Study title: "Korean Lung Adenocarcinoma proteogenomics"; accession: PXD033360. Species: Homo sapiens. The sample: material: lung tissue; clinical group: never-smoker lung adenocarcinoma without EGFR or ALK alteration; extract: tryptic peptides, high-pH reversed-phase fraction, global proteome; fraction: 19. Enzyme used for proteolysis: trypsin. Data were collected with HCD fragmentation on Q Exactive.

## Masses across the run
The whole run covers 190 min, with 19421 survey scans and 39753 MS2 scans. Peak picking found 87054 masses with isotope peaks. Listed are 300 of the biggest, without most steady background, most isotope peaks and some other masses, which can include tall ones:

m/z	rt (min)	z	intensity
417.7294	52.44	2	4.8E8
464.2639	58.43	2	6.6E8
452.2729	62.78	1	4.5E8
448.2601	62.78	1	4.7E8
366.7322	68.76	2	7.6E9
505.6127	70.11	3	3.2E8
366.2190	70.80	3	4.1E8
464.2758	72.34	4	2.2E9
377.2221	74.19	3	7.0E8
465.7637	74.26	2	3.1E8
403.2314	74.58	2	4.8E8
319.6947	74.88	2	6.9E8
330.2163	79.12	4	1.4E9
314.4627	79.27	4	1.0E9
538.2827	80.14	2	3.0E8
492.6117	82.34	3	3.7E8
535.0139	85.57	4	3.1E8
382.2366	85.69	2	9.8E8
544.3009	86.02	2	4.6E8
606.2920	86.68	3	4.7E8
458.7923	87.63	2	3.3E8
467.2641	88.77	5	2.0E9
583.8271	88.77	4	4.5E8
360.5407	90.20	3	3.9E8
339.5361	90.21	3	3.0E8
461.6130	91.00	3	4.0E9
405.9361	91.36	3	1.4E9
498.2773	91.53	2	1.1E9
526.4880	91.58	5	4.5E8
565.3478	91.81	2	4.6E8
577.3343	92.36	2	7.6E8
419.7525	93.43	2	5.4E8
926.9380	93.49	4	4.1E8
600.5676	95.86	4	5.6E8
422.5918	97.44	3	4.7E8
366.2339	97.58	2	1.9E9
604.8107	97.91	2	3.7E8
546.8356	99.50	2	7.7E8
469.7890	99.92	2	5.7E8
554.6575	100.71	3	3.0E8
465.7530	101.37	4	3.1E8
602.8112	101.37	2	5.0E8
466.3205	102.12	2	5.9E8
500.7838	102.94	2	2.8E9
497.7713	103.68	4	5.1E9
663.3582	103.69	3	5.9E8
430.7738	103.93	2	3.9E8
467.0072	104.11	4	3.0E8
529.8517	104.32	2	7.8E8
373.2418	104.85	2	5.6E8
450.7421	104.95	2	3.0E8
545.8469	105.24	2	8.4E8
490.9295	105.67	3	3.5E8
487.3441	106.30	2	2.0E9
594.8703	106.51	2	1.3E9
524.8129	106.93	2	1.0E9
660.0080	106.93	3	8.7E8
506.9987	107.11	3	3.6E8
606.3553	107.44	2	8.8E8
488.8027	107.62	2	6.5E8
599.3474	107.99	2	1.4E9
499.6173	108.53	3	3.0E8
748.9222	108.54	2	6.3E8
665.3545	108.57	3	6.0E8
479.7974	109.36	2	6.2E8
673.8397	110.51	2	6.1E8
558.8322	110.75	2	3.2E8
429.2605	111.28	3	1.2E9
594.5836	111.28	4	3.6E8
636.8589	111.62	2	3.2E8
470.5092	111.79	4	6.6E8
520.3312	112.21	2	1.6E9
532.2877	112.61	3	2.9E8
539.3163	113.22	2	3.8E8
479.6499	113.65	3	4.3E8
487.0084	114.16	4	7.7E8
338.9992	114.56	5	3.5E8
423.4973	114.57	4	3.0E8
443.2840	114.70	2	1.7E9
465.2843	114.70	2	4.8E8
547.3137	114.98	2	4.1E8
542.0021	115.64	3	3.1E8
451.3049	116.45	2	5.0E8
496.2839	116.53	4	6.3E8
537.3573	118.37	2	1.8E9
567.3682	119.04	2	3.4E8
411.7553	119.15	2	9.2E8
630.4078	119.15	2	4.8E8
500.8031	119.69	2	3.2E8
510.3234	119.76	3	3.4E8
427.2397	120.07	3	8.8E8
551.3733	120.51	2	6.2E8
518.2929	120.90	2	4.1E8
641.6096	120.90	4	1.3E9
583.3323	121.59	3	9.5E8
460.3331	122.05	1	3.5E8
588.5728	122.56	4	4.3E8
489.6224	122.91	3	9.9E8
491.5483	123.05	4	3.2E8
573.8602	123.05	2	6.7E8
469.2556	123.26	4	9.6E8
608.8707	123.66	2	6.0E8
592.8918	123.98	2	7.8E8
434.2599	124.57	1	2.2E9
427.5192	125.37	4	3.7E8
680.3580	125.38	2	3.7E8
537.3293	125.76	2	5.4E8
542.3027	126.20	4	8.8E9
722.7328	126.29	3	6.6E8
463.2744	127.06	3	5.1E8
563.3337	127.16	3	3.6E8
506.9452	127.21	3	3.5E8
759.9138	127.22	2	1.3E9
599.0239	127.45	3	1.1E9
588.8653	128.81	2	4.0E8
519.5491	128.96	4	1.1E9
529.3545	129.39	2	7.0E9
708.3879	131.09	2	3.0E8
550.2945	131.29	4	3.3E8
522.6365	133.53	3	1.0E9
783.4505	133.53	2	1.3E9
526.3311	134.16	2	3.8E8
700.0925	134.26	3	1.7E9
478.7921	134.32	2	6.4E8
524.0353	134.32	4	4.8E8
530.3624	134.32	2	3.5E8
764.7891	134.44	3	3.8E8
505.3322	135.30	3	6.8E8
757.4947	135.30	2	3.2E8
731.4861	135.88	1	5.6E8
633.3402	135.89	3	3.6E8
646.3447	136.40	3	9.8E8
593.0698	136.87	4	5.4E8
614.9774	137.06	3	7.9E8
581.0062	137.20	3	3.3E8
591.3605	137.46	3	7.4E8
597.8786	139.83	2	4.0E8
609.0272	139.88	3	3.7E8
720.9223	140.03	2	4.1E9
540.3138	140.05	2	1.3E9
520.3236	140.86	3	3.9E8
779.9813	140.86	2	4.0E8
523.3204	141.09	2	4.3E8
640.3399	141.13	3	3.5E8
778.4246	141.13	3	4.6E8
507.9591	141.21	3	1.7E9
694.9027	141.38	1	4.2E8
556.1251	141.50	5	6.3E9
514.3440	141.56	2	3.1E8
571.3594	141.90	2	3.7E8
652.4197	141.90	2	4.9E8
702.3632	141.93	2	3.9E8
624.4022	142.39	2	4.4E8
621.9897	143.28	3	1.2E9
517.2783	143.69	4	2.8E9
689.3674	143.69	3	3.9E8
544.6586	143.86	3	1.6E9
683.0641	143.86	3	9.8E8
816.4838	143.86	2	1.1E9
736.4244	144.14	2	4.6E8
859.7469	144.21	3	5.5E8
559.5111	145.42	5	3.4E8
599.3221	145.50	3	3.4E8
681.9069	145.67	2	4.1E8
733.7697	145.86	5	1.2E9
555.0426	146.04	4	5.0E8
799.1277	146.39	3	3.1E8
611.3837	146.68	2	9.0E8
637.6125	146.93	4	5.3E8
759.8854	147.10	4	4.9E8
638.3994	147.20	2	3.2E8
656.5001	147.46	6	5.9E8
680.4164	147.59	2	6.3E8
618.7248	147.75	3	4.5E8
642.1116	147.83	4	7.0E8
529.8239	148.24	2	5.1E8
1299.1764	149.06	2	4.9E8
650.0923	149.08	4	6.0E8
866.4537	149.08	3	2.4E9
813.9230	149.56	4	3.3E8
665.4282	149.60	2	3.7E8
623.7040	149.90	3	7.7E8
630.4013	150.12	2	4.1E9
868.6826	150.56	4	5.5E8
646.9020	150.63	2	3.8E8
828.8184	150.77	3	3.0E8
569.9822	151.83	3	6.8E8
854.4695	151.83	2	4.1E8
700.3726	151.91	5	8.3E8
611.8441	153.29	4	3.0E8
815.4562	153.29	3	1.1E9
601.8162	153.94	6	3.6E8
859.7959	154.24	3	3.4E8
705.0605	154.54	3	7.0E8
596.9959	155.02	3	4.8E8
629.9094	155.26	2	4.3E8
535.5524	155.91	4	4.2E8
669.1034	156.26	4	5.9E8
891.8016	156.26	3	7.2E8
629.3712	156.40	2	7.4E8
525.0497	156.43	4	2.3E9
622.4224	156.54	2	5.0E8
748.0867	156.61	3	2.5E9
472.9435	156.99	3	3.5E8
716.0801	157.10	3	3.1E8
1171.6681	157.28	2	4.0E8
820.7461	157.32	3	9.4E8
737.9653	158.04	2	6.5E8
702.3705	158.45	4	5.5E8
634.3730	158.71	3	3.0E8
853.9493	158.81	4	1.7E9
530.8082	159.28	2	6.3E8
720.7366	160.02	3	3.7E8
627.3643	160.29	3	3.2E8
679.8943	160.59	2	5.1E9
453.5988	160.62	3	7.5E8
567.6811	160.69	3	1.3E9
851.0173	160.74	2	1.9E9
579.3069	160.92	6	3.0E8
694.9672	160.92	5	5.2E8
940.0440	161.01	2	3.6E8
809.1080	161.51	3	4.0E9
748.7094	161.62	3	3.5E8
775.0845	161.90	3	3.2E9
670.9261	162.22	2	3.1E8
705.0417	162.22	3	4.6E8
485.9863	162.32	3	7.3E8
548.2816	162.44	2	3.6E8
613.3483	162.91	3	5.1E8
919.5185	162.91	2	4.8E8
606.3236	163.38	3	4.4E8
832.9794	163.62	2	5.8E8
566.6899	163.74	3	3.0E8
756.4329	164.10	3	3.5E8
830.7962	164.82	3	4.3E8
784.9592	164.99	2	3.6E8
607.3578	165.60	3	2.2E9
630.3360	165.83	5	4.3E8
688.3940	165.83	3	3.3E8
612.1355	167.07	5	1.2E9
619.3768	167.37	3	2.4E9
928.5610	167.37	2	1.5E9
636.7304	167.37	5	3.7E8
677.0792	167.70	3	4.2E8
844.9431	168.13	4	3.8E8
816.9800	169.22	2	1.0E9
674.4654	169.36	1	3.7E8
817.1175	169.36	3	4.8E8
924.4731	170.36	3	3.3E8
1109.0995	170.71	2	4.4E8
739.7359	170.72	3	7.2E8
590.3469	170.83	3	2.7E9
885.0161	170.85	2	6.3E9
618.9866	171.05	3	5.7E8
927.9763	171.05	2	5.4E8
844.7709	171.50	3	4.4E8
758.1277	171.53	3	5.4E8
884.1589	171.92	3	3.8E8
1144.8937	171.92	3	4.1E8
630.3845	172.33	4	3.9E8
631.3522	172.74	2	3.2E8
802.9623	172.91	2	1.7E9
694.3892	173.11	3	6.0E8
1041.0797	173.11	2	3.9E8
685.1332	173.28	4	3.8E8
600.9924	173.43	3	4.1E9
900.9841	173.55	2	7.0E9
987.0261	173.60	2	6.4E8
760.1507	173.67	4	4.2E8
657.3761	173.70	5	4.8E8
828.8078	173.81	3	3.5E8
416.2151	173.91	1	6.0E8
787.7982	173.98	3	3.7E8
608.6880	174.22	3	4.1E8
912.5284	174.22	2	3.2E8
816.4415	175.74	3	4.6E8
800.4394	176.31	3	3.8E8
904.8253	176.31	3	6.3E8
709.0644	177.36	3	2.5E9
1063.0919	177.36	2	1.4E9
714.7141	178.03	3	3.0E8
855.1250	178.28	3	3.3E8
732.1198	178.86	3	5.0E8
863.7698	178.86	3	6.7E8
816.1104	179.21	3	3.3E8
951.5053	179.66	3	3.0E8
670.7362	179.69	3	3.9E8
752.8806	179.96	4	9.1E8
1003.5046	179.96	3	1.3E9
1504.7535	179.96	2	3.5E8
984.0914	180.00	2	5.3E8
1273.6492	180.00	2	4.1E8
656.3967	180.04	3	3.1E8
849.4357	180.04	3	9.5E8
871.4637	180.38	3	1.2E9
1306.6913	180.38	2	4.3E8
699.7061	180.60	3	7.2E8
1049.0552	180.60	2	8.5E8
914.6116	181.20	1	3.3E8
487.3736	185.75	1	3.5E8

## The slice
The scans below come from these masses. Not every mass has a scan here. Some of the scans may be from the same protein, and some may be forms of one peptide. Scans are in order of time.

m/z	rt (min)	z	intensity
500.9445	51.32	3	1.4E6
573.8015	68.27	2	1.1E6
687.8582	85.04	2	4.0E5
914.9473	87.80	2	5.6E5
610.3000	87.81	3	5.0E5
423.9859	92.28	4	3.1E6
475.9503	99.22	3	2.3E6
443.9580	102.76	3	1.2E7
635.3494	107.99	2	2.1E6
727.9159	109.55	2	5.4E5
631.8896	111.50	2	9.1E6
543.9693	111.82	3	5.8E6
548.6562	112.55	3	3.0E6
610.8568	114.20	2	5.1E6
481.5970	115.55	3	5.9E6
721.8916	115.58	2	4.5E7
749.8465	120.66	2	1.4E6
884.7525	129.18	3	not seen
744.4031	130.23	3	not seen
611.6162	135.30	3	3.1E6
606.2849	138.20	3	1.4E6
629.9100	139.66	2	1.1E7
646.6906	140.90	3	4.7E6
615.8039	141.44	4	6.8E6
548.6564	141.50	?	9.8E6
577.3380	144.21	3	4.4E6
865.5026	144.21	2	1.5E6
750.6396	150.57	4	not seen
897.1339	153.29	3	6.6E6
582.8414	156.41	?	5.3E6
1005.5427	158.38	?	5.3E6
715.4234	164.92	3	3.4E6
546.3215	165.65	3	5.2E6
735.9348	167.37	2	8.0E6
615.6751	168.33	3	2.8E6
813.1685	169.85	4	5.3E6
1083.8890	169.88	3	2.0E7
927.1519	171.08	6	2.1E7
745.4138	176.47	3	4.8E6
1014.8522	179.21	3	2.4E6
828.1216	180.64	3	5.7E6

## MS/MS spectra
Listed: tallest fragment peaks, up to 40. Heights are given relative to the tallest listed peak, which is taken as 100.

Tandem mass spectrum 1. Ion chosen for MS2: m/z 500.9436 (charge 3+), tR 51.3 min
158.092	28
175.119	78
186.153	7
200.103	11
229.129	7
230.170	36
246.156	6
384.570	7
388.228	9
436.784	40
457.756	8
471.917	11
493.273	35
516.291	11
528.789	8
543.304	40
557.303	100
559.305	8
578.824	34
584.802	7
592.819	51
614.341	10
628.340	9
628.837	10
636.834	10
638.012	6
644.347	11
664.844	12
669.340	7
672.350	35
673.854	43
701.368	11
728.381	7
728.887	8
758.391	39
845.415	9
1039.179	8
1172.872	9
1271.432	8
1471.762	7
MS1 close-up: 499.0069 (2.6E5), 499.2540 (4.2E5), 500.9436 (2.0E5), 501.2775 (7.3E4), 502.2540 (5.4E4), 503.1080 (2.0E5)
Suggested sequence: no reliable match

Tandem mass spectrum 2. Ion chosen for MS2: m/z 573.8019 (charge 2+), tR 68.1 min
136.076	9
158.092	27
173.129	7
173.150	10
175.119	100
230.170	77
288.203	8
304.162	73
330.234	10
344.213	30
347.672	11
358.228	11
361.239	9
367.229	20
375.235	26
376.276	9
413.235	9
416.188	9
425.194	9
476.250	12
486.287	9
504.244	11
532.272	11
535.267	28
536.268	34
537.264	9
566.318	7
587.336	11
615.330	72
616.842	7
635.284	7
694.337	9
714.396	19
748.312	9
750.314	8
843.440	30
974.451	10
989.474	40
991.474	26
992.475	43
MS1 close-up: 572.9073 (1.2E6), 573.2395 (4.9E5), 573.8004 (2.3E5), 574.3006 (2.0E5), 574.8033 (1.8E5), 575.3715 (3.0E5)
Suggested sequence: (tmt)-QQEVEER
Estimated confidence: 85%
Source protein: Probable ATP-dependent RNA helicase DDX23 (DDX23, Q9BUQ8)
Marked peaks: {"158.092": "y1-NH3", "175.119": "y1", "230.170": "cleaved tag", "304.162": "y2", "330.234": "a1", "358.228": "b1", "486.287": "b2", "532.272": "y4", "587.336": "a3", "615.330": "b3", "714.396": "b4", "843.440": "b5"}

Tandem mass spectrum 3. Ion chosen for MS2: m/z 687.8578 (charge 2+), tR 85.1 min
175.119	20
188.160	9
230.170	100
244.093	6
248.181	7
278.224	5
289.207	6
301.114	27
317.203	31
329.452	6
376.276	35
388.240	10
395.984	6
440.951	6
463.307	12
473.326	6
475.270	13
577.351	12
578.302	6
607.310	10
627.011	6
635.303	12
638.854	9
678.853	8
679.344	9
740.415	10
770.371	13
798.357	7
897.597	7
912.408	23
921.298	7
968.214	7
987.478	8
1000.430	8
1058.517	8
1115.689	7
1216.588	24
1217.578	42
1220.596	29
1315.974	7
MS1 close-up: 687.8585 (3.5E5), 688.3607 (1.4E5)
Suggested sequence: (tmt)-SASC(cam)YNSK(tmt)
Estimated confidence: 99%
Source protein: Trimethyllysine dioxygenase, mitochondrial (TMLHE, Q9NVH6)
Marked peaks: {"230.170": "cleaved tag", "289.207": "a1", "317.203": "b1", "376.276": "y1", "388.240": "b2", "463.307": "y2", "475.270": "b3", "577.351": "y3", "607.310": "a4", "635.303": "b4", "678.853": "precursor-H2O 2+", "679.344": "precursor-NH3 2+", "740.415": "y4", "912.408": "b6", "987.478": "y6", "1058.517": "y7"}

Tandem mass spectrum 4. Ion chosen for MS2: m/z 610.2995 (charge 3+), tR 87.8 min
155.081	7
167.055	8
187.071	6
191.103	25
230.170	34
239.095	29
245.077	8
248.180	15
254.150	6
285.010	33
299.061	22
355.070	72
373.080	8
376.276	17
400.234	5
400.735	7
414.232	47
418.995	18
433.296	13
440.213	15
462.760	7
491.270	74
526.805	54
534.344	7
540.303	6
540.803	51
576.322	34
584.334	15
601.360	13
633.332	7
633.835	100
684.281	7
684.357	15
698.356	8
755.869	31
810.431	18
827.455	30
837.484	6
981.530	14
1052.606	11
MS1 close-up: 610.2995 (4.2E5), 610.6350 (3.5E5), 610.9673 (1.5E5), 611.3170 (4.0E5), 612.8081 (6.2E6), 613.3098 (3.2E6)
Suggested sequence: (tmt)-RSQPEPGVADEDQTA
Estimated confidence: 99%
Source protein: Ribonuclease P protein subunit p25 (RPP25, Q9BUL9)
Marked peaks: {"155.081": "internal PG", "187.071": "internal AD", "191.103": "y2", "230.170": "cleaved tag", "245.077": "internal DE", "254.150": "internal PGV", "414.232": "b5 2+", "440.213": "internal PGVAD", "462.760": "b6 2+", "491.270": "b7 2+", "540.803": "b8 2+", "576.322": "b9 2+", "584.334": "b3-NH3", "601.360": "b3", "633.835": "b10 2+", "698.356": "b11 2+", "755.869": "b12 2+", "810.431": "b5-NH3", "827.455": "b5", "981.530": "b7"}

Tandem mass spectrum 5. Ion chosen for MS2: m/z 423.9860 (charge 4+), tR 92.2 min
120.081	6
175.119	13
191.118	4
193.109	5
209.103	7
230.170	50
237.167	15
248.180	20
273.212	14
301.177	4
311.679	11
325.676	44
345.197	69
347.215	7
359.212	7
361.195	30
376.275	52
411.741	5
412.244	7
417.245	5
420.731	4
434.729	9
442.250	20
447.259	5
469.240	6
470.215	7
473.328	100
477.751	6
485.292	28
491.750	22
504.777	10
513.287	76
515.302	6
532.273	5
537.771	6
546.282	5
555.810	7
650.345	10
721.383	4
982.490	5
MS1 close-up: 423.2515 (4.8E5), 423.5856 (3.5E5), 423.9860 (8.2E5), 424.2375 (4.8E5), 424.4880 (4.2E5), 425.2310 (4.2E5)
Suggested sequence: (tmt)-DPAHAFNHTPK(tmt)
Estimated confidence: 99%
Source protein: Sickle tail protein homolog (KIAA1217, Q5T5P2)
Marked peaks: {"120.081": "F immonium", "209.103": "internal AH", "230.170": "cleaved tag", "237.167": "y2 2+", "325.676": "b4 2+", "345.197": "b1", "347.215": "y4-H2O 2+", "361.195": "b5 2+", "376.275": "y1", "434.729": "b6 2+", "442.250": "b2", "470.215": "internal HAFN", "473.328": "y2", "485.292": "a3", "491.750": "b7 2+", "513.287": "b3", "650.345": "b4", "721.383": "b5", "982.490": "b7"}

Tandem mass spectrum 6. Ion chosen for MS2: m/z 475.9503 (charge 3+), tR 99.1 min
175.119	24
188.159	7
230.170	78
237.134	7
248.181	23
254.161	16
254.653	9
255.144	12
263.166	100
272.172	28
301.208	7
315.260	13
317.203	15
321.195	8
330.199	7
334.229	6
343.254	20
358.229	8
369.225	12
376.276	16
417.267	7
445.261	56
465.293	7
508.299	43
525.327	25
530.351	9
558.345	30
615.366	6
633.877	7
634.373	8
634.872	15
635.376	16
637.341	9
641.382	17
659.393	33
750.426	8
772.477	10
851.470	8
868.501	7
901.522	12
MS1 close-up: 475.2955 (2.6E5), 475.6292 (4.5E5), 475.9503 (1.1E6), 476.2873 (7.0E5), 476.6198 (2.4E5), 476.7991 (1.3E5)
Suggested sequence: (tmt)-SQLTLEPRPR
Estimated confidence: 99%
Source protein: Refilin-A (RFLNA, Q6ZTI6)
Marked peaks: {"175.119": "y1", "230.170": "cleaved tag", "254.161": "y2-H2O", "254.653": "y4-NH3 2+", "255.144": "y2-NH3", "263.166": "y4 2+", "272.172": "y2", "317.203": "b1", "417.267": "a2", "445.261": "b2", "508.299": "y4-NH3", "525.327": "y4", "530.351": "a3", "558.345": "b3", "637.341": "y5-NH3", "641.382": "b4-H2O", "659.393": "b4", "750.426": "y6-NH3", "772.477": "b5", "851.470": "y7-NH3", "868.501": "y7", "901.522": "b6"}

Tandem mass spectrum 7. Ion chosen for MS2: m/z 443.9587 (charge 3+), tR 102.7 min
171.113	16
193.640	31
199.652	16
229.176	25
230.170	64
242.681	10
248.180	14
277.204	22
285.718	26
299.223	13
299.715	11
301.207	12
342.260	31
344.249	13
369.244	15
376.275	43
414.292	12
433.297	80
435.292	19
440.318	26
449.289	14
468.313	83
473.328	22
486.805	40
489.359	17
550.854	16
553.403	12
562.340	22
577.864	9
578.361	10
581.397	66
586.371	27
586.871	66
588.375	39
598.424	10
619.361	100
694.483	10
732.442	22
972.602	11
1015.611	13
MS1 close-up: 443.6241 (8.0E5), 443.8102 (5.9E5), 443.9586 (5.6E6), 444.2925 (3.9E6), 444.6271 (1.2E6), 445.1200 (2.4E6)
Suggested sequence: (tmt)-RVILGEGK(tmt)
Estimated confidence: 99%
Source protein: Caspase-8 (CASP8, Q14790)
Marked peaks: {"171.113": "internal LG", "193.640": "b1 2+", "230.170": "cleaved tag", "299.715": "b3 2+", "376.275": "y1", "433.297": "y2", "449.289": "b6 2+", "468.313": "b2-NH3", "562.340": "y3", "581.397": "b3-NH3", "598.424": "b3", "619.361": "y4", "694.483": "b4-NH3", "732.442": "y5"}

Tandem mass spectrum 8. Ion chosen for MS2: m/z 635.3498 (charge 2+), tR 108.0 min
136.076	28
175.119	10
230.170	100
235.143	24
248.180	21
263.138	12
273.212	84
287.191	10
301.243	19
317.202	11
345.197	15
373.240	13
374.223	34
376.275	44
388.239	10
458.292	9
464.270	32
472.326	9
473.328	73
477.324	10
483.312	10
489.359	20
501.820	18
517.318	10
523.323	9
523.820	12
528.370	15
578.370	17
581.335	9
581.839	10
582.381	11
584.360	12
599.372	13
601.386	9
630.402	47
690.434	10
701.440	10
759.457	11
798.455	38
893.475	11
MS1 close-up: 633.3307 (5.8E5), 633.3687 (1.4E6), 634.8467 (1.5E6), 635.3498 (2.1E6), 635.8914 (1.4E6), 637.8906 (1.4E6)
Suggested sequence: no reliable match

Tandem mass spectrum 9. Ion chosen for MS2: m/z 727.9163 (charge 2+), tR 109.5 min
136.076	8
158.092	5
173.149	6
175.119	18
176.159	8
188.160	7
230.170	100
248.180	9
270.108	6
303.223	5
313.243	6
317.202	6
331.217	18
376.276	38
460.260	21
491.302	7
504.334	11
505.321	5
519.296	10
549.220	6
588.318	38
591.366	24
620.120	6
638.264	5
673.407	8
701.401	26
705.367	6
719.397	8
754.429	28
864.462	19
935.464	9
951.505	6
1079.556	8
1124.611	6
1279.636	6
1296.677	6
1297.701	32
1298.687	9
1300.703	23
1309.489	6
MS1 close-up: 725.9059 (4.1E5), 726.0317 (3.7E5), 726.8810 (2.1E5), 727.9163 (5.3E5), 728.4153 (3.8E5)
Suggested sequence: (tmt)-TEQLYSQK(tmt)
Estimated confidence: 99%
Source protein: Cyclin-T2 (CCNT2, O60583)
Marked peaks: {"136.076": "Y immonium", "230.170": "cleaved tag", "303.223": "a1", "331.217": "b1", "376.276": "y1", "460.260": "b2", "504.334": "y2", "588.318": "b3", "591.366": "y3", "673.407": "a4", "701.401": "b4", "719.397": "precursor-NH3 2+", "754.429": "y4", "864.462": "b5", "951.505": "b6", "1079.556": "b7", "1124.611": "y7"}

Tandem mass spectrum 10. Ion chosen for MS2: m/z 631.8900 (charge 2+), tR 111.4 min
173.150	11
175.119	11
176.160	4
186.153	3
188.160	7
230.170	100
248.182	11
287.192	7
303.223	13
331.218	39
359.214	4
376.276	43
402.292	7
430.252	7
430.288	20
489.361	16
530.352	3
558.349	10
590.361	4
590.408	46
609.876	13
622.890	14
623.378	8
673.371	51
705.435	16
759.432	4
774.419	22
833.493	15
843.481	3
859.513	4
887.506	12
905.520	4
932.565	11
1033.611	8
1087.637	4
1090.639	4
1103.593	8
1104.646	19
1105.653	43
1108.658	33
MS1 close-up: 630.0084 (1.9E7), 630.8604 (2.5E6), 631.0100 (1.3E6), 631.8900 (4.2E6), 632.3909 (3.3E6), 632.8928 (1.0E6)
Suggested sequence: (tmt)-TVQDTLK(tmt)
Estimated confidence: 99%
Source protein: WASH complex subunit 5 (WASHC5, Q12768)
Marked peaks: {"230.170": "cleaved tag", "303.223": "a1", "331.218": "b1", "376.276": "y1", "402.292": "a2", "430.288": "b2", "489.361": "y2", "530.352": "a3", "558.349": "b3", "590.408": "y3", "622.890": "precursor-H2O 2+", "623.378": "precursor-NH3 2+", "673.371": "b4", "705.435": "y4", "774.419": "b5", "833.493": "y5", "859.513": "a6", "887.506": "b6", "932.565": "y6"}

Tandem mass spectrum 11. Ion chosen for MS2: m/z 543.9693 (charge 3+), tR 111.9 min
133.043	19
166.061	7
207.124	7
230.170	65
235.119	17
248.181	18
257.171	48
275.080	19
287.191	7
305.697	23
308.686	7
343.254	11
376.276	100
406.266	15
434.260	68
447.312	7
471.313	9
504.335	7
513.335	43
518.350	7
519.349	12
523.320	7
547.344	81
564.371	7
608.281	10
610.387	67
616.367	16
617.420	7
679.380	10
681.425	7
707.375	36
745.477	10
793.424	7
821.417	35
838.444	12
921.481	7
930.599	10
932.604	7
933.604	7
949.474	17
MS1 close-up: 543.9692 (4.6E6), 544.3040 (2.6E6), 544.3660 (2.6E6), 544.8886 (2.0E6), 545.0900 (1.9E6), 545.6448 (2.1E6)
Suggested sequence: (tmt)-GFLC(cam)NQAPHK(tmt)
Estimated confidence: 99%
Source protein: DNA dC->dU-editing enzyme APOBEC-3G (APOBEC3G, Q9HC16)
Marked peaks: {"133.043": "C(cam) immonium", "207.124": "internal PH-CO", "230.170": "cleaved tag", "235.119": "internal PH", "257.171": "y2 2+", "275.080": "internal C(cam)N", "287.191": "b1", "305.697": "y3 2+", "376.276": "y1", "406.266": "a2", "434.260": "b2", "513.335": "y2", "519.349": "a3", "547.344": "b3", "610.387": "y3", "679.380": "a4", "681.425": "y4", "707.375": "b4", "793.424": "a5", "821.417": "b5", "921.481": "a6", "949.474": "b6"}

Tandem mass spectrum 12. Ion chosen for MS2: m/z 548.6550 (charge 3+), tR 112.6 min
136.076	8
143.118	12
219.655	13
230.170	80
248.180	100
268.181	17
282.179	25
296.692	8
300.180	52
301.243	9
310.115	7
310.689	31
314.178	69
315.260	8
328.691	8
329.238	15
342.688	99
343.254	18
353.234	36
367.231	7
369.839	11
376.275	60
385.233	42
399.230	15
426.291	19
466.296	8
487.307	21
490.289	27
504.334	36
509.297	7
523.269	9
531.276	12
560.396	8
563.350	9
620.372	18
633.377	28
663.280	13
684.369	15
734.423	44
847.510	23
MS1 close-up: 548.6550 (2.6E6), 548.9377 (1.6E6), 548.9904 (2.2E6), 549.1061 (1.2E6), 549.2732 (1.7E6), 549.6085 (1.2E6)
Suggested sequence: (tmt)-LM(ox)HGILTEQK(tmt)
Estimated confidence: 99%
Source protein: Estradiol 17-beta-dehydrogenase 11 (HSD17B11, Q8NBQ5)
Marked peaks: {"230.170": "cleaved tag", "314.178": "b3 2+", "315.260": "a1", "342.688": "b4 2+", "343.254": "b1", "376.275": "y1", "399.230": "b5 2+", "426.291": "b2-CH4SO", "487.307": "y2-NH3", "490.289": "b2", "504.334": "y2", "563.350": "b3-CH4SO", "620.372": "b4-CH4SO", "633.377": "y3", "684.369": "b4", "734.423": "y4", "847.510": "y5"}

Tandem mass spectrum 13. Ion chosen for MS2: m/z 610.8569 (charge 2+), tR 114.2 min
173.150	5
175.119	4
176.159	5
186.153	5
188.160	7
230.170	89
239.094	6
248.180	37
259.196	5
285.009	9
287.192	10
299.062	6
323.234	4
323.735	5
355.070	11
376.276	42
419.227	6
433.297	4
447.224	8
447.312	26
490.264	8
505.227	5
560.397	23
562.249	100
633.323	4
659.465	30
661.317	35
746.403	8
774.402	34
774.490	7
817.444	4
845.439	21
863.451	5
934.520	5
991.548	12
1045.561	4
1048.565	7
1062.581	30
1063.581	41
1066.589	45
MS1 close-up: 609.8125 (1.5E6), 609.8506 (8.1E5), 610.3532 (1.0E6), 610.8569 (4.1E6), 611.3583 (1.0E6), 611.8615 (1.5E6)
Suggested sequence: (tmt)-GC(cam)DVLAK(tmt)
Estimated confidence: 99%
Source protein: Probable ATP-dependent RNA helicase DDX23 (DDX23, Q9BUQ8)
Marked peaks: {"230.170": "cleaved tag", "259.196": "a1", "287.192": "b1", "376.276": "y1", "419.227": "a2", "447.224": "b2", "447.312": "y2", "560.397": "y3", "562.249": "b3", "633.323": "a4", "659.465": "y4", "661.317": "b4", "746.403": "a5", "774.402": "b5", "774.490": "y5", "817.444": "a6", "845.439": "b6", "934.520": "y6"}

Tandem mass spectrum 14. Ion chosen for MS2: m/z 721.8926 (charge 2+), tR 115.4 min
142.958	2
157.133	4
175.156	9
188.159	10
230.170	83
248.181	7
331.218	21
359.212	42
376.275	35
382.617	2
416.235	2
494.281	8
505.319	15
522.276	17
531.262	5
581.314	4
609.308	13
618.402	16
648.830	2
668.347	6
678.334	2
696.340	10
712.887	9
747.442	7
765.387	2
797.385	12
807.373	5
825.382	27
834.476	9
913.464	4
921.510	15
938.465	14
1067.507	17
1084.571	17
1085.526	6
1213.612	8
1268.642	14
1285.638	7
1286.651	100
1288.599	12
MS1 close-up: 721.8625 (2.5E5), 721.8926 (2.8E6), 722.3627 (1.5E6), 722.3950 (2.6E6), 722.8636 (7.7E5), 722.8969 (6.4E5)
Suggested sequence: (tmt)-EYSSELEK(tmt)
Estimated confidence: 99%
Source protein: Fibrinogen beta chain (FGB, P02675)
Marked peaks: {"230.170": "cleaved tag", "331.218": "a1", "359.212": "b1", "376.275": "y1", "494.281": "a2", "505.319": "y2", "522.276": "b2", "581.314": "a3", "609.308": "b3", "618.402": "y3", "668.347": "a4", "678.334": "b4-H2O", "696.340": "b4", "712.887": "precursor-H2O 2+", "747.442": "y4", "797.385": "a5", "807.373": "b5-H2O", "825.382": "b5", "834.476": "y5", "921.510": "y6", "938.465": "b6", "1067.507": "b7", "1084.571": "y7"}

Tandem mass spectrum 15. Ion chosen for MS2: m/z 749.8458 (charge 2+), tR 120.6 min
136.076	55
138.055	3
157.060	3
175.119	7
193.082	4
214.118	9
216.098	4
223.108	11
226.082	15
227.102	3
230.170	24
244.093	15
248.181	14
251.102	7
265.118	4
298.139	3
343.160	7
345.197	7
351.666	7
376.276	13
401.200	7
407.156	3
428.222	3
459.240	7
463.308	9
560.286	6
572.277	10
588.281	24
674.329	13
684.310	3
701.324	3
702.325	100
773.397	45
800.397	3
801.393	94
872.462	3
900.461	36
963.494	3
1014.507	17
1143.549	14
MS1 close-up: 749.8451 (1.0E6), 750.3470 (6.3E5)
Suggested sequence: (tmt)-DNENVVNEYSS
Estimated confidence: 99%
Source protein: Fibrinogen beta chain (FGB, P02675)
Marked peaks: {"136.076": "Y immonium", "193.082": "y2", "214.118": "internal NV", "216.098": "internal NE-CO", "223.108": "internal YS-CO", "226.082": "internal NE-H2O", "230.170": "cleaved tag", "244.093": "internal NE", "251.102": "internal YS", "343.160": "internal ENV", "345.197": "b1", "407.156": "internal NEY", "459.240": "b2", "560.286": "a3", "588.281": "b3", "674.329": "a4", "684.310": "b4-H2O", "702.325": "b4", "773.397": "a5", "801.393": "b5", "872.462": "a6", "900.461": "b6", "1014.507": "b7", "1143.549": "b8"}

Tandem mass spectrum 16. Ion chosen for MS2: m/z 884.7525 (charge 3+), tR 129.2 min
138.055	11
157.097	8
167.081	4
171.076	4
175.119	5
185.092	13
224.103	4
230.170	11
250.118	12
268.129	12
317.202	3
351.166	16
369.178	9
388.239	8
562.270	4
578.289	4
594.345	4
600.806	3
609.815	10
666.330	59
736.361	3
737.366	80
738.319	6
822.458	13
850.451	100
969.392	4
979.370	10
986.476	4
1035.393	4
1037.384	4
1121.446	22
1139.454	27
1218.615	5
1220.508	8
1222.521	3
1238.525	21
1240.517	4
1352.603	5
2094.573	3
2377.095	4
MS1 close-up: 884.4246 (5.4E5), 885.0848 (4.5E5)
Suggested sequence: (tmt)-SAYDALPSTTIVSM(ox)AC(cam)C(cam)ASGSTR isolated at M+1
Estimated confidence: 90%
Source protein: Glycogen debranching enzyme (AGL, P35573)
Marked peaks: {"157.097": "internal PS-CO", "167.081": "internal PS-H2O", "175.119": "y1", "185.092": "internal PS", "230.170": "cleaved tag", "317.202": "b1", "388.239": "b2", "578.289": "y6", "666.330": "b4", "737.366": "b5", "738.319": "y7", "822.458": "a6", "850.451": "b6", "969.392": "y9", "1139.454": "y11-CH4SO", "1218.615": "b10-H2O", "1238.525": "y12-CH4SO"}

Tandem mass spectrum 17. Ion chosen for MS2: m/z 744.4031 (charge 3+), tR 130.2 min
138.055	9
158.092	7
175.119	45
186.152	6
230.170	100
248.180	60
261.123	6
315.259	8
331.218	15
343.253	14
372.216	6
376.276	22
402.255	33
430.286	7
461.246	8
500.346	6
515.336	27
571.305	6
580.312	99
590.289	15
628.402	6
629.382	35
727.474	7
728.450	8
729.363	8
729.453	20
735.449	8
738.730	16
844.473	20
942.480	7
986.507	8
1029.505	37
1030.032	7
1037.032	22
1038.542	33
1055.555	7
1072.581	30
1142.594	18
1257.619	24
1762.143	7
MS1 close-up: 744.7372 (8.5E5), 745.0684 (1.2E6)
Suggested sequence: (tmt)-TALNNTLDLSNVREQASR
Estimated confidence: 99%
Source protein: WASH complex subunit 5 (WASHC5, Q12768)
Marked peaks: {"158.092": "y1-NH3", "175.119": "y1", "230.170": "cleaved tag", "331.218": "b1", "402.255": "b2", "461.246": "y4", "515.336": "b3", "571.305": "y10-H2O 2+", "580.312": "y10 2+", "590.289": "y5", "629.382": "b4", "729.363": "y6-NH3", "738.730": "precursor-NH3 3+", "844.473": "b6", "942.480": "y8-NH3", "1029.505": "y9-NH3", "1055.555": "b8-NH3", "1072.581": "b8", "1142.594": "y10-NH3", "1257.619": "y11-NH3"}

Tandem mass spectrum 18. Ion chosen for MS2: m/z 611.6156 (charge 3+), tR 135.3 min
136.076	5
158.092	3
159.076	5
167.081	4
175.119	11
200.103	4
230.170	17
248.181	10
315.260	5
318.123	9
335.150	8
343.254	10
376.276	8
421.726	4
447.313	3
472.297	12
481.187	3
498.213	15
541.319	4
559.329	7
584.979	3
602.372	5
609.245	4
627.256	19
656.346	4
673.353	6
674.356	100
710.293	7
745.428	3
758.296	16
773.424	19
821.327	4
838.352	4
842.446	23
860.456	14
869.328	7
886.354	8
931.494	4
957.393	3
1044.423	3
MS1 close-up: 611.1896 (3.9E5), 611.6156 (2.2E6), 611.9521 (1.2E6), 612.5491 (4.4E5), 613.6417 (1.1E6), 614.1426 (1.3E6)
Suggested sequence: (tmt)-LESDVSAQM(ox)EYC(cam)R
Estimated confidence: 99%
Source protein: Fibrinogen beta chain (FGB, P02675)
Marked peaks: {"136.076": "Y immonium", "158.092": "y1-NH3", "159.076": "internal SA", "175.119": "y1", "200.103": "internal AQ", "230.170": "cleaved tag", "315.260": "a1", "318.123": "y2-NH3", "335.150": "y2", "343.254": "b1", "472.297": "b2", "481.187": "y3-NH3", "498.213": "y3", "541.319": "b3-H2O", "559.329": "b3", "609.245": "y4-H2O", "627.256": "y4", "656.346": "b4-H2O", "674.356": "b4", "710.293": "y5-CH4SO", "745.428": "a5", "773.424": "b5", "838.352": "y6-CH4SO", "842.446": "b6-H2O", "860.456": "b6", "931.494": "b7"}

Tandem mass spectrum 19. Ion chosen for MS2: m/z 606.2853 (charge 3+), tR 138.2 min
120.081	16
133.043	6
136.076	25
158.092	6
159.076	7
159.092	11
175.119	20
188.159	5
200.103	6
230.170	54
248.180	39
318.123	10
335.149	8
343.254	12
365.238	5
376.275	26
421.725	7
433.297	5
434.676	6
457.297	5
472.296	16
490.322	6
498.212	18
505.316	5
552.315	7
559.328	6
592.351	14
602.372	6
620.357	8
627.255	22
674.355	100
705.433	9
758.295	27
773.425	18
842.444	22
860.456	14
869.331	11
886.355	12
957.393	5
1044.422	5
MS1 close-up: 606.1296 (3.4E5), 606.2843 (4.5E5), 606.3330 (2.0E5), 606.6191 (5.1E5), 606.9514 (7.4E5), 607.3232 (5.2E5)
Against scan 18, this peptide measures about 15.99 Da lighter. Recurring here: scan 18's b3, b4, b5, b6, y1, y2, y3 and y4.
Suggested sequence: (tmt)-LESDVSAQMEYC(cam)R
Estimated confidence: 99%
Source protein: Fibrinogen beta chain (FGB, P02675)
Marked peaks: {"133.043": "C(cam) immonium", "136.076": "Y immonium", "158.092": "y1-NH3", "159.076": "internal SA", "175.119": "y1", "200.103": "internal AQ", "230.170": "cleaved tag", "318.123": "y2-NH3", "335.149": "y2", "343.254": "b1", "434.676": "y6-H2O 2+", "472.296": "b2", "498.212": "y3", "559.328": "b3", "627.255": "y4", "674.355": "b4", "758.295": "y5", "773.425": "b5", "842.444": "b6-H2O", "860.456": "b6", "869.331": "y6-NH3", "886.355": "y6", "957.393": "y7", "1044.422": "y8"}

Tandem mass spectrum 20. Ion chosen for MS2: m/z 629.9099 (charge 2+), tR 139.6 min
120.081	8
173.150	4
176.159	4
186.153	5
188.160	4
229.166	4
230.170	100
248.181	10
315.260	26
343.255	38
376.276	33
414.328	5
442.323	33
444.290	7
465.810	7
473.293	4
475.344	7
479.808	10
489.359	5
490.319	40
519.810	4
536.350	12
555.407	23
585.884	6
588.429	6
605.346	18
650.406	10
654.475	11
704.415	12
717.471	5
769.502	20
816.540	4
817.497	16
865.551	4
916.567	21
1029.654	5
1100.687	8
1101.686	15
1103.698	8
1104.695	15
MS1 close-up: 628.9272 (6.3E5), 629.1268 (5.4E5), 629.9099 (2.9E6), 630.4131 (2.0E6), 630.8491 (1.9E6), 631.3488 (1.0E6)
Suggested sequence: (tmt)-IVLVDNK(tmt)
Estimated confidence: 99%
Source protein: Immunoglobulin J chain (JCHAIN, P01591)
Marked peaks: {"230.170": "cleaved tag", "315.260": "a1", "343.255": "b1", "376.276": "y1", "414.328": "a2", "442.323": "b2", "473.293": "y2-NH3", "490.319": "y2", "555.407": "b3", "605.346": "y3", "654.475": "b4", "704.415": "y4", "769.502": "b5", "817.497": "y5", "916.567": "y6"}

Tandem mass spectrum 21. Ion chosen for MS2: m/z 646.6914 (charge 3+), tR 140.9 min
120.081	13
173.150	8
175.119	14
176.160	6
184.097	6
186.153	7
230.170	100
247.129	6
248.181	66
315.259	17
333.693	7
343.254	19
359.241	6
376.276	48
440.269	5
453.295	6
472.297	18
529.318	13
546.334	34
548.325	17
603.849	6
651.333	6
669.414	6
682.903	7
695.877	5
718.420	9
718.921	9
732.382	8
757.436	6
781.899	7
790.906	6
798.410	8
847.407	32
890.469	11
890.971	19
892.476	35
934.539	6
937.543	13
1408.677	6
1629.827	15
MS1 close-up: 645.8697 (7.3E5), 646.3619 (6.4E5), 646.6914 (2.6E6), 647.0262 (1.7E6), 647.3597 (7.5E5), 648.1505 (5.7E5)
Suggested sequence: (tmt)-IEMEDWK(tmt)GDK(tmt)
Estimated confidence: 99%
Source protein: Fibrinogen beta chain (FGB, P02675)
Marked peaks: {"230.170": "cleaved tag", "315.259": "a1", "343.254": "b1", "376.276": "y1", "453.295": "y4 2+", "472.297": "b2", "546.334": "y5 2+", "548.325": "y3", "603.849": "y6 2+", "695.877": "b7 2+", "732.382": "b4", "781.899": "b9 2+", "798.410": "y9 2+", "847.407": "b5"}

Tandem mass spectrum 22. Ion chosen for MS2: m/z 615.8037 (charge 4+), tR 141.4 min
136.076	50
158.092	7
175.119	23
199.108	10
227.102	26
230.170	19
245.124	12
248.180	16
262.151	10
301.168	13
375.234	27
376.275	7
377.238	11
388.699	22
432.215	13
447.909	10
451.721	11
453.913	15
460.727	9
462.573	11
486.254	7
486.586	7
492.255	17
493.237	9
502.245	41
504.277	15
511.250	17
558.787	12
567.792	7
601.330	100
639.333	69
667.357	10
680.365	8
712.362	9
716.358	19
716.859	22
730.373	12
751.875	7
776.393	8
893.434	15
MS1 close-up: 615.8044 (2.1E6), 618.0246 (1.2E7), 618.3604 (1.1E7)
Suggested sequence: (tmt)-FFDHSGTLVM(ox)DAYEPEISR isolated at M+1
Estimated confidence: 90%
Source protein: Signal peptidase complex subunit 2 (SPCS2, Q15005)
Marked peaks: {"136.076": "Y immonium", "158.092": "y1-NH3", "175.119": "y1", "199.108": "internal EP-CO", "227.102": "internal EP", "230.170": "cleaved tag", "245.124": "y2-NH3", "262.151": "y2", "301.168": "y5 2+", "375.234": "y3", "377.238": "b1", "388.699": "b4 2+", "432.215": "b5 2+", "451.721": "b6-H2O 2+", "460.727": "b6 2+", "502.245": "b7-H2O 2+", "504.277": "y4", "511.250": "b7 2+", "558.787": "b8-H2O 2+", "567.792": "b8 2+", "601.330": "y5", "639.333": "b3", "712.362": "y6-H2O", "730.373": "y6", "776.393": "b4", "893.434": "y7"}

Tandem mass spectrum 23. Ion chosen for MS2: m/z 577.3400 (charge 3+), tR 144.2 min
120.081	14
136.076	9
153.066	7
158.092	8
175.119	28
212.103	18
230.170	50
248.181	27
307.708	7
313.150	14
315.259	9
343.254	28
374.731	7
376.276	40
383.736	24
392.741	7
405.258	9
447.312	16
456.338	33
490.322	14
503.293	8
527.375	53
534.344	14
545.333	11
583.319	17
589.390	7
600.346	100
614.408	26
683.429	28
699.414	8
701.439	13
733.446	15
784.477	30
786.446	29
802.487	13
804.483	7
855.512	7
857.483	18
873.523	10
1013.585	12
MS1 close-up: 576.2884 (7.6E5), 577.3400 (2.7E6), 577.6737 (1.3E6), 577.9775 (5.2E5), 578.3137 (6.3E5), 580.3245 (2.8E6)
Suggested sequence: (tmt)-LLASSTAASVPNTLR
Estimated confidence: 99%
Source protein: Sialoadhesin (SIGLEC1, Q9BZZ2)
Marked peaks: {"158.092": "y1-NH3", "175.119": "y1", "212.103": "internal PN", "230.170": "cleaved tag", "313.150": "internal PNT", "315.259": "a1", "343.254": "b1", "456.338": "b2", "503.293": "y4", "527.375": "b3", "583.319": "y5-NH3", "600.346": "y5", "614.408": "b4", "683.429": "b5-H2O", "699.414": "y6", "701.439": "b5", "784.477": "b6-H2O", "786.446": "y7", "802.487": "b6", "855.512": "b7-H2O", "857.483": "y8", "873.523": "b7", "1013.585": "b9-H2O"}

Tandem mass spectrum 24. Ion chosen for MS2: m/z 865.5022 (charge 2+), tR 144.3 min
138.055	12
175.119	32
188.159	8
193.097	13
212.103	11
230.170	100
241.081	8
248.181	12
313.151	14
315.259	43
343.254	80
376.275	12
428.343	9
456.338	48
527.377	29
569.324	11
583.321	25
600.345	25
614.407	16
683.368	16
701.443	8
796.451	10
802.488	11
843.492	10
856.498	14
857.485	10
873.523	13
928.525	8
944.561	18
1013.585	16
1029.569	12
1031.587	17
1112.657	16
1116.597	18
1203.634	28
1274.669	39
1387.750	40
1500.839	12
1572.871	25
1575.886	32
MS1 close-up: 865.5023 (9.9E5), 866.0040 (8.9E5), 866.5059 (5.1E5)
The same neutral mass as scan 23, at another charge and at about the same time. Recurring here: that scan's b3, b4, b5, b6, b7, y1, y5 and y8.
Suggested sequence: (tmt)-LLASSTAASVPNTLR
Estimated confidence: 99%
Source protein: Sialoadhesin (SIGLEC1, Q9BZZ2)
Marked peaks: {"175.119": "y1", "212.103": "internal PN", "230.170": "cleaved tag", "313.151": "internal PNT", "315.259": "a1", "343.254": "b1", "428.343": "a2", "456.338": "b2", "527.377": "b3", "583.321": "y5-NH3", "600.345": "y5", "614.407": "b4", "701.443": "b5", "802.488": "b6", "856.498": "precursor-H2O 2+", "857.485": "y8", "873.523": "b7", "928.525": "y9", "944.561": "b8", "1013.585": "b9-H2O", "1029.569": "y10", "1031.587": "b9", "1112.657": "b10-H2O", "1116.597": "y11", "1203.634": "y12", "1274.669": "y13", "1387.750": "y14"}

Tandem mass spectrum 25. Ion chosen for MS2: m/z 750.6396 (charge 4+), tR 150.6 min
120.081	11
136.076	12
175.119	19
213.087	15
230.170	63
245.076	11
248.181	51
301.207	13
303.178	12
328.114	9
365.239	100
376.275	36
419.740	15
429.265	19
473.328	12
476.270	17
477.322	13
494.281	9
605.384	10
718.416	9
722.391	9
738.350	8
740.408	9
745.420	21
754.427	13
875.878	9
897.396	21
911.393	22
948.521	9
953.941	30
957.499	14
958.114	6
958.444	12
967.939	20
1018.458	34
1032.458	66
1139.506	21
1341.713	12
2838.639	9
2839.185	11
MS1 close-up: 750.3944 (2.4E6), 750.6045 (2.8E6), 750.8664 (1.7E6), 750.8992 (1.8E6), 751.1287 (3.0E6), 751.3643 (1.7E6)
Suggested sequence: not identified

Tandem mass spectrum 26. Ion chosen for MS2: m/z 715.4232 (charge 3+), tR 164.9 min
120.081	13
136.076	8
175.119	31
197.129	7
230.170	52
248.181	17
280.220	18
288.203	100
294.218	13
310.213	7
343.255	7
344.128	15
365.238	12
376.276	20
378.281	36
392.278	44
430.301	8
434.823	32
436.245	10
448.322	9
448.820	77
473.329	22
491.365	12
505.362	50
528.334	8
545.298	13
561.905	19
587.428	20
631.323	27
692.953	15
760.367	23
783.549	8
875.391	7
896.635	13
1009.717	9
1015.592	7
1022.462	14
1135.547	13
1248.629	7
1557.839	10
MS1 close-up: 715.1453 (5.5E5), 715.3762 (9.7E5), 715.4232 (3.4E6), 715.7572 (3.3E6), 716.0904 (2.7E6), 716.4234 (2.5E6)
Suggested sequence: (tmt)-K(tmt)PVIIIFDEPMDIR
Estimated confidence: 99%
Source protein: Sickle tail protein homolog (KIAA1217, Q5T5P2)
Marked peaks: {"120.081": "F immonium", "175.119": "y1", "197.129": "internal PV", "230.170": "cleaved tag", "288.203": "y2", "294.218": "b1 2+", "310.213": "internal PVI", "344.128": "internal PMD", "392.278": "b3 2+", "448.820": "b4 2+", "505.362": "b5 2+", "561.905": "b6 2+", "587.428": "b1", "631.323": "y5", "692.953": "b8 2+", "760.367": "y6", "783.549": "b3", "875.391": "y7", "896.635": "b4", "1009.717": "b5", "1022.462": "y8", "1135.547": "y9", "1248.629": "y10", "1557.839": "y13"}

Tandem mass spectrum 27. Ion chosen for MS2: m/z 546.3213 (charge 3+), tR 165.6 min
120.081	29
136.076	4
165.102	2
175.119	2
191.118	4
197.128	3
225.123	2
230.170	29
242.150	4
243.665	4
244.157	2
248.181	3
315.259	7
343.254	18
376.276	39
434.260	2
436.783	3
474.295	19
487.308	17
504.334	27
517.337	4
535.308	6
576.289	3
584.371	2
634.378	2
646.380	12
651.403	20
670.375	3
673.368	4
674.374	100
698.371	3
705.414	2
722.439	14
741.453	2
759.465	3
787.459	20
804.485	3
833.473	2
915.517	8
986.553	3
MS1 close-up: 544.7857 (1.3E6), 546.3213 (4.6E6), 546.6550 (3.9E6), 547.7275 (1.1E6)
Suggested sequence: (tmt)-IMAELQAFQK(tmt)
Estimated confidence: 99%
Source protein: Sickle tail protein homolog (KIAA1217, Q5T5P2)
Marked peaks: {"120.081": "F immonium", "230.170": "cleaved tag", "242.150": "internal LQ", "244.157": "y2-NH3 2+", "315.259": "a1", "343.254": "b1", "376.276": "y1", "474.295": "b2", "487.308": "y2-NH3", "504.334": "y2", "517.337": "a3", "634.378": "y3-NH3", "646.380": "a4", "651.403": "y3", "674.374": "b4", "705.414": "y4-NH3", "722.439": "y4", "759.465": "a5", "787.459": "b5", "833.473": "y5-NH3", "915.517": "b6", "986.553": "b7"}

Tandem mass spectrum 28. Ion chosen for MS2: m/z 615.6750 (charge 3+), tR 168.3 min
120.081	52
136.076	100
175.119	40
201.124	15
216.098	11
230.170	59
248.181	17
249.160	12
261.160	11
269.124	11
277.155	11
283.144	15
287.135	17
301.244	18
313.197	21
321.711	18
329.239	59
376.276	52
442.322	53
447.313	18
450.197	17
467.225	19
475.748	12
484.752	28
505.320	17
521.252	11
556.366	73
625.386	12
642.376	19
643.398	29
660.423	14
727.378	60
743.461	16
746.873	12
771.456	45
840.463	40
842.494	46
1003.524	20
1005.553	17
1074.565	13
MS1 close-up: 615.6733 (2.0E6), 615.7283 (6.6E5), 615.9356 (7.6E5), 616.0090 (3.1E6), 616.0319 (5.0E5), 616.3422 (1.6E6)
Suggested sequence: (tmt)-VLNSQAYLLFYER
Estimated confidence: 99%
Source protein: Ubiquitin carboxyl-terminal hydrolase 16 (USP16, Q9Y5T5)
Marked peaks: {"120.081": "F immonium", "136.076": "Y immonium", "175.119": "y1", "216.098": "internal SQ", "230.170": "cleaved tag", "249.160": "internal YL-CO", "261.160": "internal LF", "277.155": "internal YL", "287.135": "y2-NH3", "301.244": "a1", "329.239": "b1", "442.322": "b2", "450.197": "y3-NH3", "467.225": "y3", "556.366": "b3", "625.386": "b4-H2O", "643.398": "b4", "727.378": "y5", "743.461": "a5", "771.456": "b5", "840.463": "y6", "842.494": "b6", "1003.524": "y7", "1005.553": "b7", "1074.565": "y8"}

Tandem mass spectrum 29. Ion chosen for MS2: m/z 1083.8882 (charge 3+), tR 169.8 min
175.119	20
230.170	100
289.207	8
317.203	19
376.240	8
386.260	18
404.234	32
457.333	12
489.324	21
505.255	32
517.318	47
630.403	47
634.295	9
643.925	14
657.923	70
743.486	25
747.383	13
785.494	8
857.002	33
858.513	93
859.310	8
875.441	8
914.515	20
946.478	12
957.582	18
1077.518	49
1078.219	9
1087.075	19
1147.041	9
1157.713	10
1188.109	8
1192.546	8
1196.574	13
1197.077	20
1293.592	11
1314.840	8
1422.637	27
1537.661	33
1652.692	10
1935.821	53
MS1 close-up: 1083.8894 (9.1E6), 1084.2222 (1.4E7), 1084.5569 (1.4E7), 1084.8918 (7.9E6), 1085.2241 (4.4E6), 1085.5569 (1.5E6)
Suggested sequence: (tmt)-SSILLDVK(tmt)PWDDETDMAQLEAC(cam)VR
Estimated confidence: 99%
Source protein: Elongation factor 1-delta (EEF1D, P29692)
Marked peaks: {"175.119": "y1", "230.170": "cleaved tag", "289.207": "a1", "317.203": "b1", "376.240": "a2", "404.234": "b2", "457.333": "internal VK(tmt)", "489.324": "a3", "505.255": "y4", "517.318": "b3", "630.403": "b4", "634.295": "y5", "657.923": "b8 2+", "743.486": "b5", "747.383": "y6", "857.002": "b11 2+", "858.513": "b6", "875.441": "y7", "914.515": "b12 2+", "946.478": "y8", "957.582": "b7", "1077.518": "y9", "1078.219": "precursor-NH3 3+", "1087.075": "b15 2+", "1147.041": "y17 2+", "1188.109": "b17 2+", "1192.546": "y10", "1196.574": "y18 2+", "1197.077": "y18 2+ M+1", "1293.592": "y11", "1314.840": "b8", "1422.637": "y12", "1537.661": "y13", "1652.692": "y14", "1935.821": "y16"}

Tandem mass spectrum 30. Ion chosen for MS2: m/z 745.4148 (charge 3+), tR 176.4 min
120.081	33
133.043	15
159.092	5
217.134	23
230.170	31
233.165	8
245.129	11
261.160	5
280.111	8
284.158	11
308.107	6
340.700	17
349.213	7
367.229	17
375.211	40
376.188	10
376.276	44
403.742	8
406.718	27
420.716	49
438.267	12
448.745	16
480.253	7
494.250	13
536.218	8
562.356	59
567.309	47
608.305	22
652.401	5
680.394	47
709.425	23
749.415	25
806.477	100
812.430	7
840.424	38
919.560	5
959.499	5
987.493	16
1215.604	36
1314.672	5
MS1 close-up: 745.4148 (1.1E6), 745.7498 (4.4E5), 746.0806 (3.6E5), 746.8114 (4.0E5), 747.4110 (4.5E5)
Suggested sequence: (tmt)-HAELC(cam)FLDVIPFWK(tmt) isolated at M+1
Estimated confidence: 99%
Source protein: DNA dC->dU-editing enzyme APOBEC-3G (APOBEC3G, Q9HC16)
Marked peaks: {"120.081": "F immonium", "133.043": "C(cam) immonium", "159.092": "W immonium", "217.134": "internal PF-CO", "230.170": "cleaved tag", "233.165": "internal FL-CO", "245.129": "internal PF", "261.160": "internal FL", "280.111": "internal C(cam)F-CO", "284.158": "b3 2+", "308.107": "internal C(cam)F", "340.700": "b4 2+", "367.229": "b1", "376.188": "internal FLD", "376.276": "y1", "403.742": "y4 2+", "420.716": "b5 2+", "438.267": "b2", "494.250": "b6 2+", "536.218": "internal C(cam)FLD", "562.356": "y2", "567.309": "b3", "608.305": "b8 2+", "652.401": "a4", "680.394": "b4", "709.425": "y3", "806.477": "y4", "812.430": "a5", "840.424": "b5", "919.560": "y5", "959.499": "a6", "987.493": "b6", "1215.604": "b8", "1314.672": "b9"}

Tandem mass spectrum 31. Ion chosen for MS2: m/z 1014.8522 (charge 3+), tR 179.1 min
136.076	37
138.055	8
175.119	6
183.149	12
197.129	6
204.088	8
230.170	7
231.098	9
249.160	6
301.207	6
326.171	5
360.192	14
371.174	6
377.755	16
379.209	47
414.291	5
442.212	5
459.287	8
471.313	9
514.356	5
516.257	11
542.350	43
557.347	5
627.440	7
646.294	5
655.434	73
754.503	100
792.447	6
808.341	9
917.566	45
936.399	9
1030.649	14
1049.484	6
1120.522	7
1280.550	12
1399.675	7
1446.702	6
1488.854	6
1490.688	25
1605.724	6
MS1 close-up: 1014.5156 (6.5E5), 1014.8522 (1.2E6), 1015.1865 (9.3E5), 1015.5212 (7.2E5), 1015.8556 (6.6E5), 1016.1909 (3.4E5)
Suggested sequence: (tmt)-ALGAIVYITEIDPIC(cam)ALQAC(cam)M(ox)DGFR
Estimated confidence: 90%
Source protein: S-adenosylhomocysteine hydrolase-like protein 1 (AHCYL1, O43865)
Marked peaks: {"136.076": "Y immonium", "175.119": "y1", "230.170": "cleaved tag", "231.098": "internal TE", "301.207": "b1", "326.171": "internal IDP", "371.174": "internal PIC(cam)", "379.209": "y3", "414.291": "b2", "442.212": "internal PIC(cam)A", "471.313": "b3", "514.356": "a4", "542.350": "b4", "627.440": "a5", "655.434": "b5", "754.503": "b6", "808.341": "y7-CH4SO", "917.566": "b7", "936.399": "y8-CH4SO", "1030.649": "b8", "1049.484": "y9-CH4SO", "1120.522": "y10-CH4SO", "1280.550": "y11-CH4SO", "1488.854": "b12", "1490.688": "y13-CH4SO", "1605.724": "y14-CH4SO"}

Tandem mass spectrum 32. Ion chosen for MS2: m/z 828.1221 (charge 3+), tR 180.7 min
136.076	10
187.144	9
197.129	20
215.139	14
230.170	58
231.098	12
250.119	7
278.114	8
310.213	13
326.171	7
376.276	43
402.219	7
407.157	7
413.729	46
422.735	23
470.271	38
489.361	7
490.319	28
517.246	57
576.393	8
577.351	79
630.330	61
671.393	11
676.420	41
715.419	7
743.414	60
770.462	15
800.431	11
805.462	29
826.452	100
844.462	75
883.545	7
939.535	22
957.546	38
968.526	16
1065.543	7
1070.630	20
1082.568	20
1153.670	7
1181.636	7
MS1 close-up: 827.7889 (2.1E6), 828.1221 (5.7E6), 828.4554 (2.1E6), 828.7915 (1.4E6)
Suggested sequence: (tmt)-GDDILTILTEVNYEVSNK(tmt) isolated at M+1
Estimated confidence: 99%
Source protein: Caspase-8 (CASP8, Q14790)
Marked peaks: {"136.076": "Y immonium", "187.144": "internal LT-CO", "197.129": "internal LT-H2O", "215.139": "internal LT", "230.170": "cleaved tag", "231.098": "internal TE", "250.119": "internal NY-CO", "278.114": "internal NY", "376.276": "y1", "402.219": "b2", "407.157": "internal NYE", "490.319": "y2", "517.246": "b3", "577.351": "y3", "630.330": "b4", "676.420": "y4", "715.419": "a5", "743.414": "b5", "805.462": "y5", "826.452": "b6-H2O", "844.462": "b6", "939.535": "b7-H2O", "957.546": "b7", "968.526": "y6", "1065.543": "y7-NH3", "1070.630": "b8", "1082.568": "y7", "1153.670": "b9-H2O", "1181.636": "y8"}

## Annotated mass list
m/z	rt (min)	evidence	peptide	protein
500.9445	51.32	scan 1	no label	-
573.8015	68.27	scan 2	(tmt)-QQEVEER	DDX23
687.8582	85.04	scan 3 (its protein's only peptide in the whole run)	(tmt)-SASC(cam)YNSK(tmt)	TMLHE (rests on one peptide)
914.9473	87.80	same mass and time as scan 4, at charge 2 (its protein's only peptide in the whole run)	(tmt)-RSQPEPGVADEDQTA	RPP25 (rests on one peptide)
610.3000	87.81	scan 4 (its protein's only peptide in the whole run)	(tmt)-RSQPEPGVADEDQTA	RPP25 (rests on one peptide)
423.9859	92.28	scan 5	(tmt)-DPAHAFNHTPK(tmt)	KIAA1217
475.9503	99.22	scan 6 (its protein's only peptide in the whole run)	(tmt)-SQLTLEPRPR	RFLNA (rests on one peptide)
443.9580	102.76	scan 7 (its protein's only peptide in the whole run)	(tmt)-RVILGEGK(tmt)	CASP8 (rests on one peptide)
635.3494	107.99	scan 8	no label	-
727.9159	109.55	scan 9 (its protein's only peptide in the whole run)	(tmt)-TEQLYSQK(tmt)	CCNT2 (rests on one peptide)
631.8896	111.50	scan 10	(tmt)-TVQDTLK(tmt)	WASHC5
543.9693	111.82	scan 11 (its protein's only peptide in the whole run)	(tmt)-GFLC(cam)NQAPHK(tmt)	APOBEC3G (rests on one peptide)
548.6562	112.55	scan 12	(tmt)-LM(ox)HGILTEQK(tmt)	HSD17B11
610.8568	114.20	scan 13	(tmt)-GC(cam)DVLAK(tmt)	DDX23
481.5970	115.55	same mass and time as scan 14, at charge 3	(tmt)-EYSSELEK(tmt)	FGB
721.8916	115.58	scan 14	(tmt)-EYSSELEK(tmt)	FGB
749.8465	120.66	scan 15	(tmt)-DNENVVNEYSS	FGB
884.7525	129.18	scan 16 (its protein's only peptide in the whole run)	(tmt)-SAYDALPSTTIVSM(ox)AC(cam)C(cam)ASGSTR isolated at M+1	AGL (rests on one peptide)
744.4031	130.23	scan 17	(tmt)-TALNNTLDLSNVREQASR	WASHC5
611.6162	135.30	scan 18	(tmt)-LESDVSAQM(ox)EYC(cam)R	FGB
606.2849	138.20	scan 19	(tmt)-LESDVSAQMEYC(cam)R	FGB
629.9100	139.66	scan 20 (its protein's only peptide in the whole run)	(tmt)-IVLVDNK(tmt)	JCHAIN (rests on one peptide)
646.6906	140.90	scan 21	(tmt)-IEMEDWK(tmt)GDK(tmt)	FGB
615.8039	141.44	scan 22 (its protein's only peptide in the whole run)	(tmt)-FFDHSGTLVM(ox)DAYEPEISR isolated at M+1	SPCS2 (rests on one peptide)
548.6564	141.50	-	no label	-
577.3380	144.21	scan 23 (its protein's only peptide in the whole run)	(tmt)-LLASSTAASVPNTLR	SIGLEC1 (rests on one peptide)
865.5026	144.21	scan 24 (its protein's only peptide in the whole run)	(tmt)-LLASSTAASVPNTLR	SIGLEC1 (rests on one peptide)
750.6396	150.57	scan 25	no label	-
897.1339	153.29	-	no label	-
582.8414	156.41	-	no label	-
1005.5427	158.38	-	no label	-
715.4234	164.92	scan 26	(tmt)-K(tmt)PVIIIFDEPMDIR	KIAA1217
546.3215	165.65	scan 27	(tmt)-IMAELQAFQK(tmt)	KIAA1217
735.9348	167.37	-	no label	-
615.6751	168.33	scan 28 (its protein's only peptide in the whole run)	(tmt)-VLNSQAYLLFYER	USP16 (rests on one peptide)
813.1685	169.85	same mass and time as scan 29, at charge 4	(tmt)-SSILLDVK(tmt)PWDDETDMAQLEAC(cam)VR	EEF1D
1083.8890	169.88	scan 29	(tmt)-SSILLDVK(tmt)PWDDETDMAQLEAC(cam)VR	EEF1D
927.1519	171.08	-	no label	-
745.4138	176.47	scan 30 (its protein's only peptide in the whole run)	(tmt)-HAELC(cam)FLDVIPFWK(tmt) isolated at M+1	APOBEC3G (rests on one peptide)
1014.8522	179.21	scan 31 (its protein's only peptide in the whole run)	(tmt)-ALGAIVYITEIDPIC(cam)ALQAC(cam)M(ox)DGFR	AHCYL1 (rests on one peptide)
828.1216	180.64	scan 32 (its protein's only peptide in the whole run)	(tmt)-GDDILTILTEVNYEVSNK(tmt) isolated at M+1	CASP8 (rests on one peptide)

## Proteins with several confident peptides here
- Scans 2 and 13: 2 peptides of Probable ATP-dependent RNA helicase DDX23 (DDX23, Q9BUQ8). These scans cover residues 178-184 and 676-682 of its 820 residues.
- Scans 5, 26 and 27: 3 peptides of Sickle tail protein homolog (KIAA1217, Q5T5P2). These scans cover residues 265-275, 1133-1142 and 1441-1454 of its 1943 residues.
- Scans 7 and 32: 2 peptides of Caspase-8 (CASP8, Q14790). These scans cover residues 149-156 and 436-453 of its 479 residues.
- Scans 10 and 17: 2 peptides of WASH complex subunit 5 (WASHC5, Q12768). These scans cover residues 312-329 and 904-910 of its 1159 residues.
- Scans 11 and 30: 2 peptides of DNA dC->dU-editing enzyme APOBEC-3G (APOBEC3G, Q9HC16). These scans cover residues 240-249 and 257-270 of its 384 residues.
- Scans 14, 15, 18, 19 and 21: 4 peptides of Fibrinogen beta chain (FGB, P02675). These scans cover residues 164-178, 212-224 and 342-351 of its 491 residues.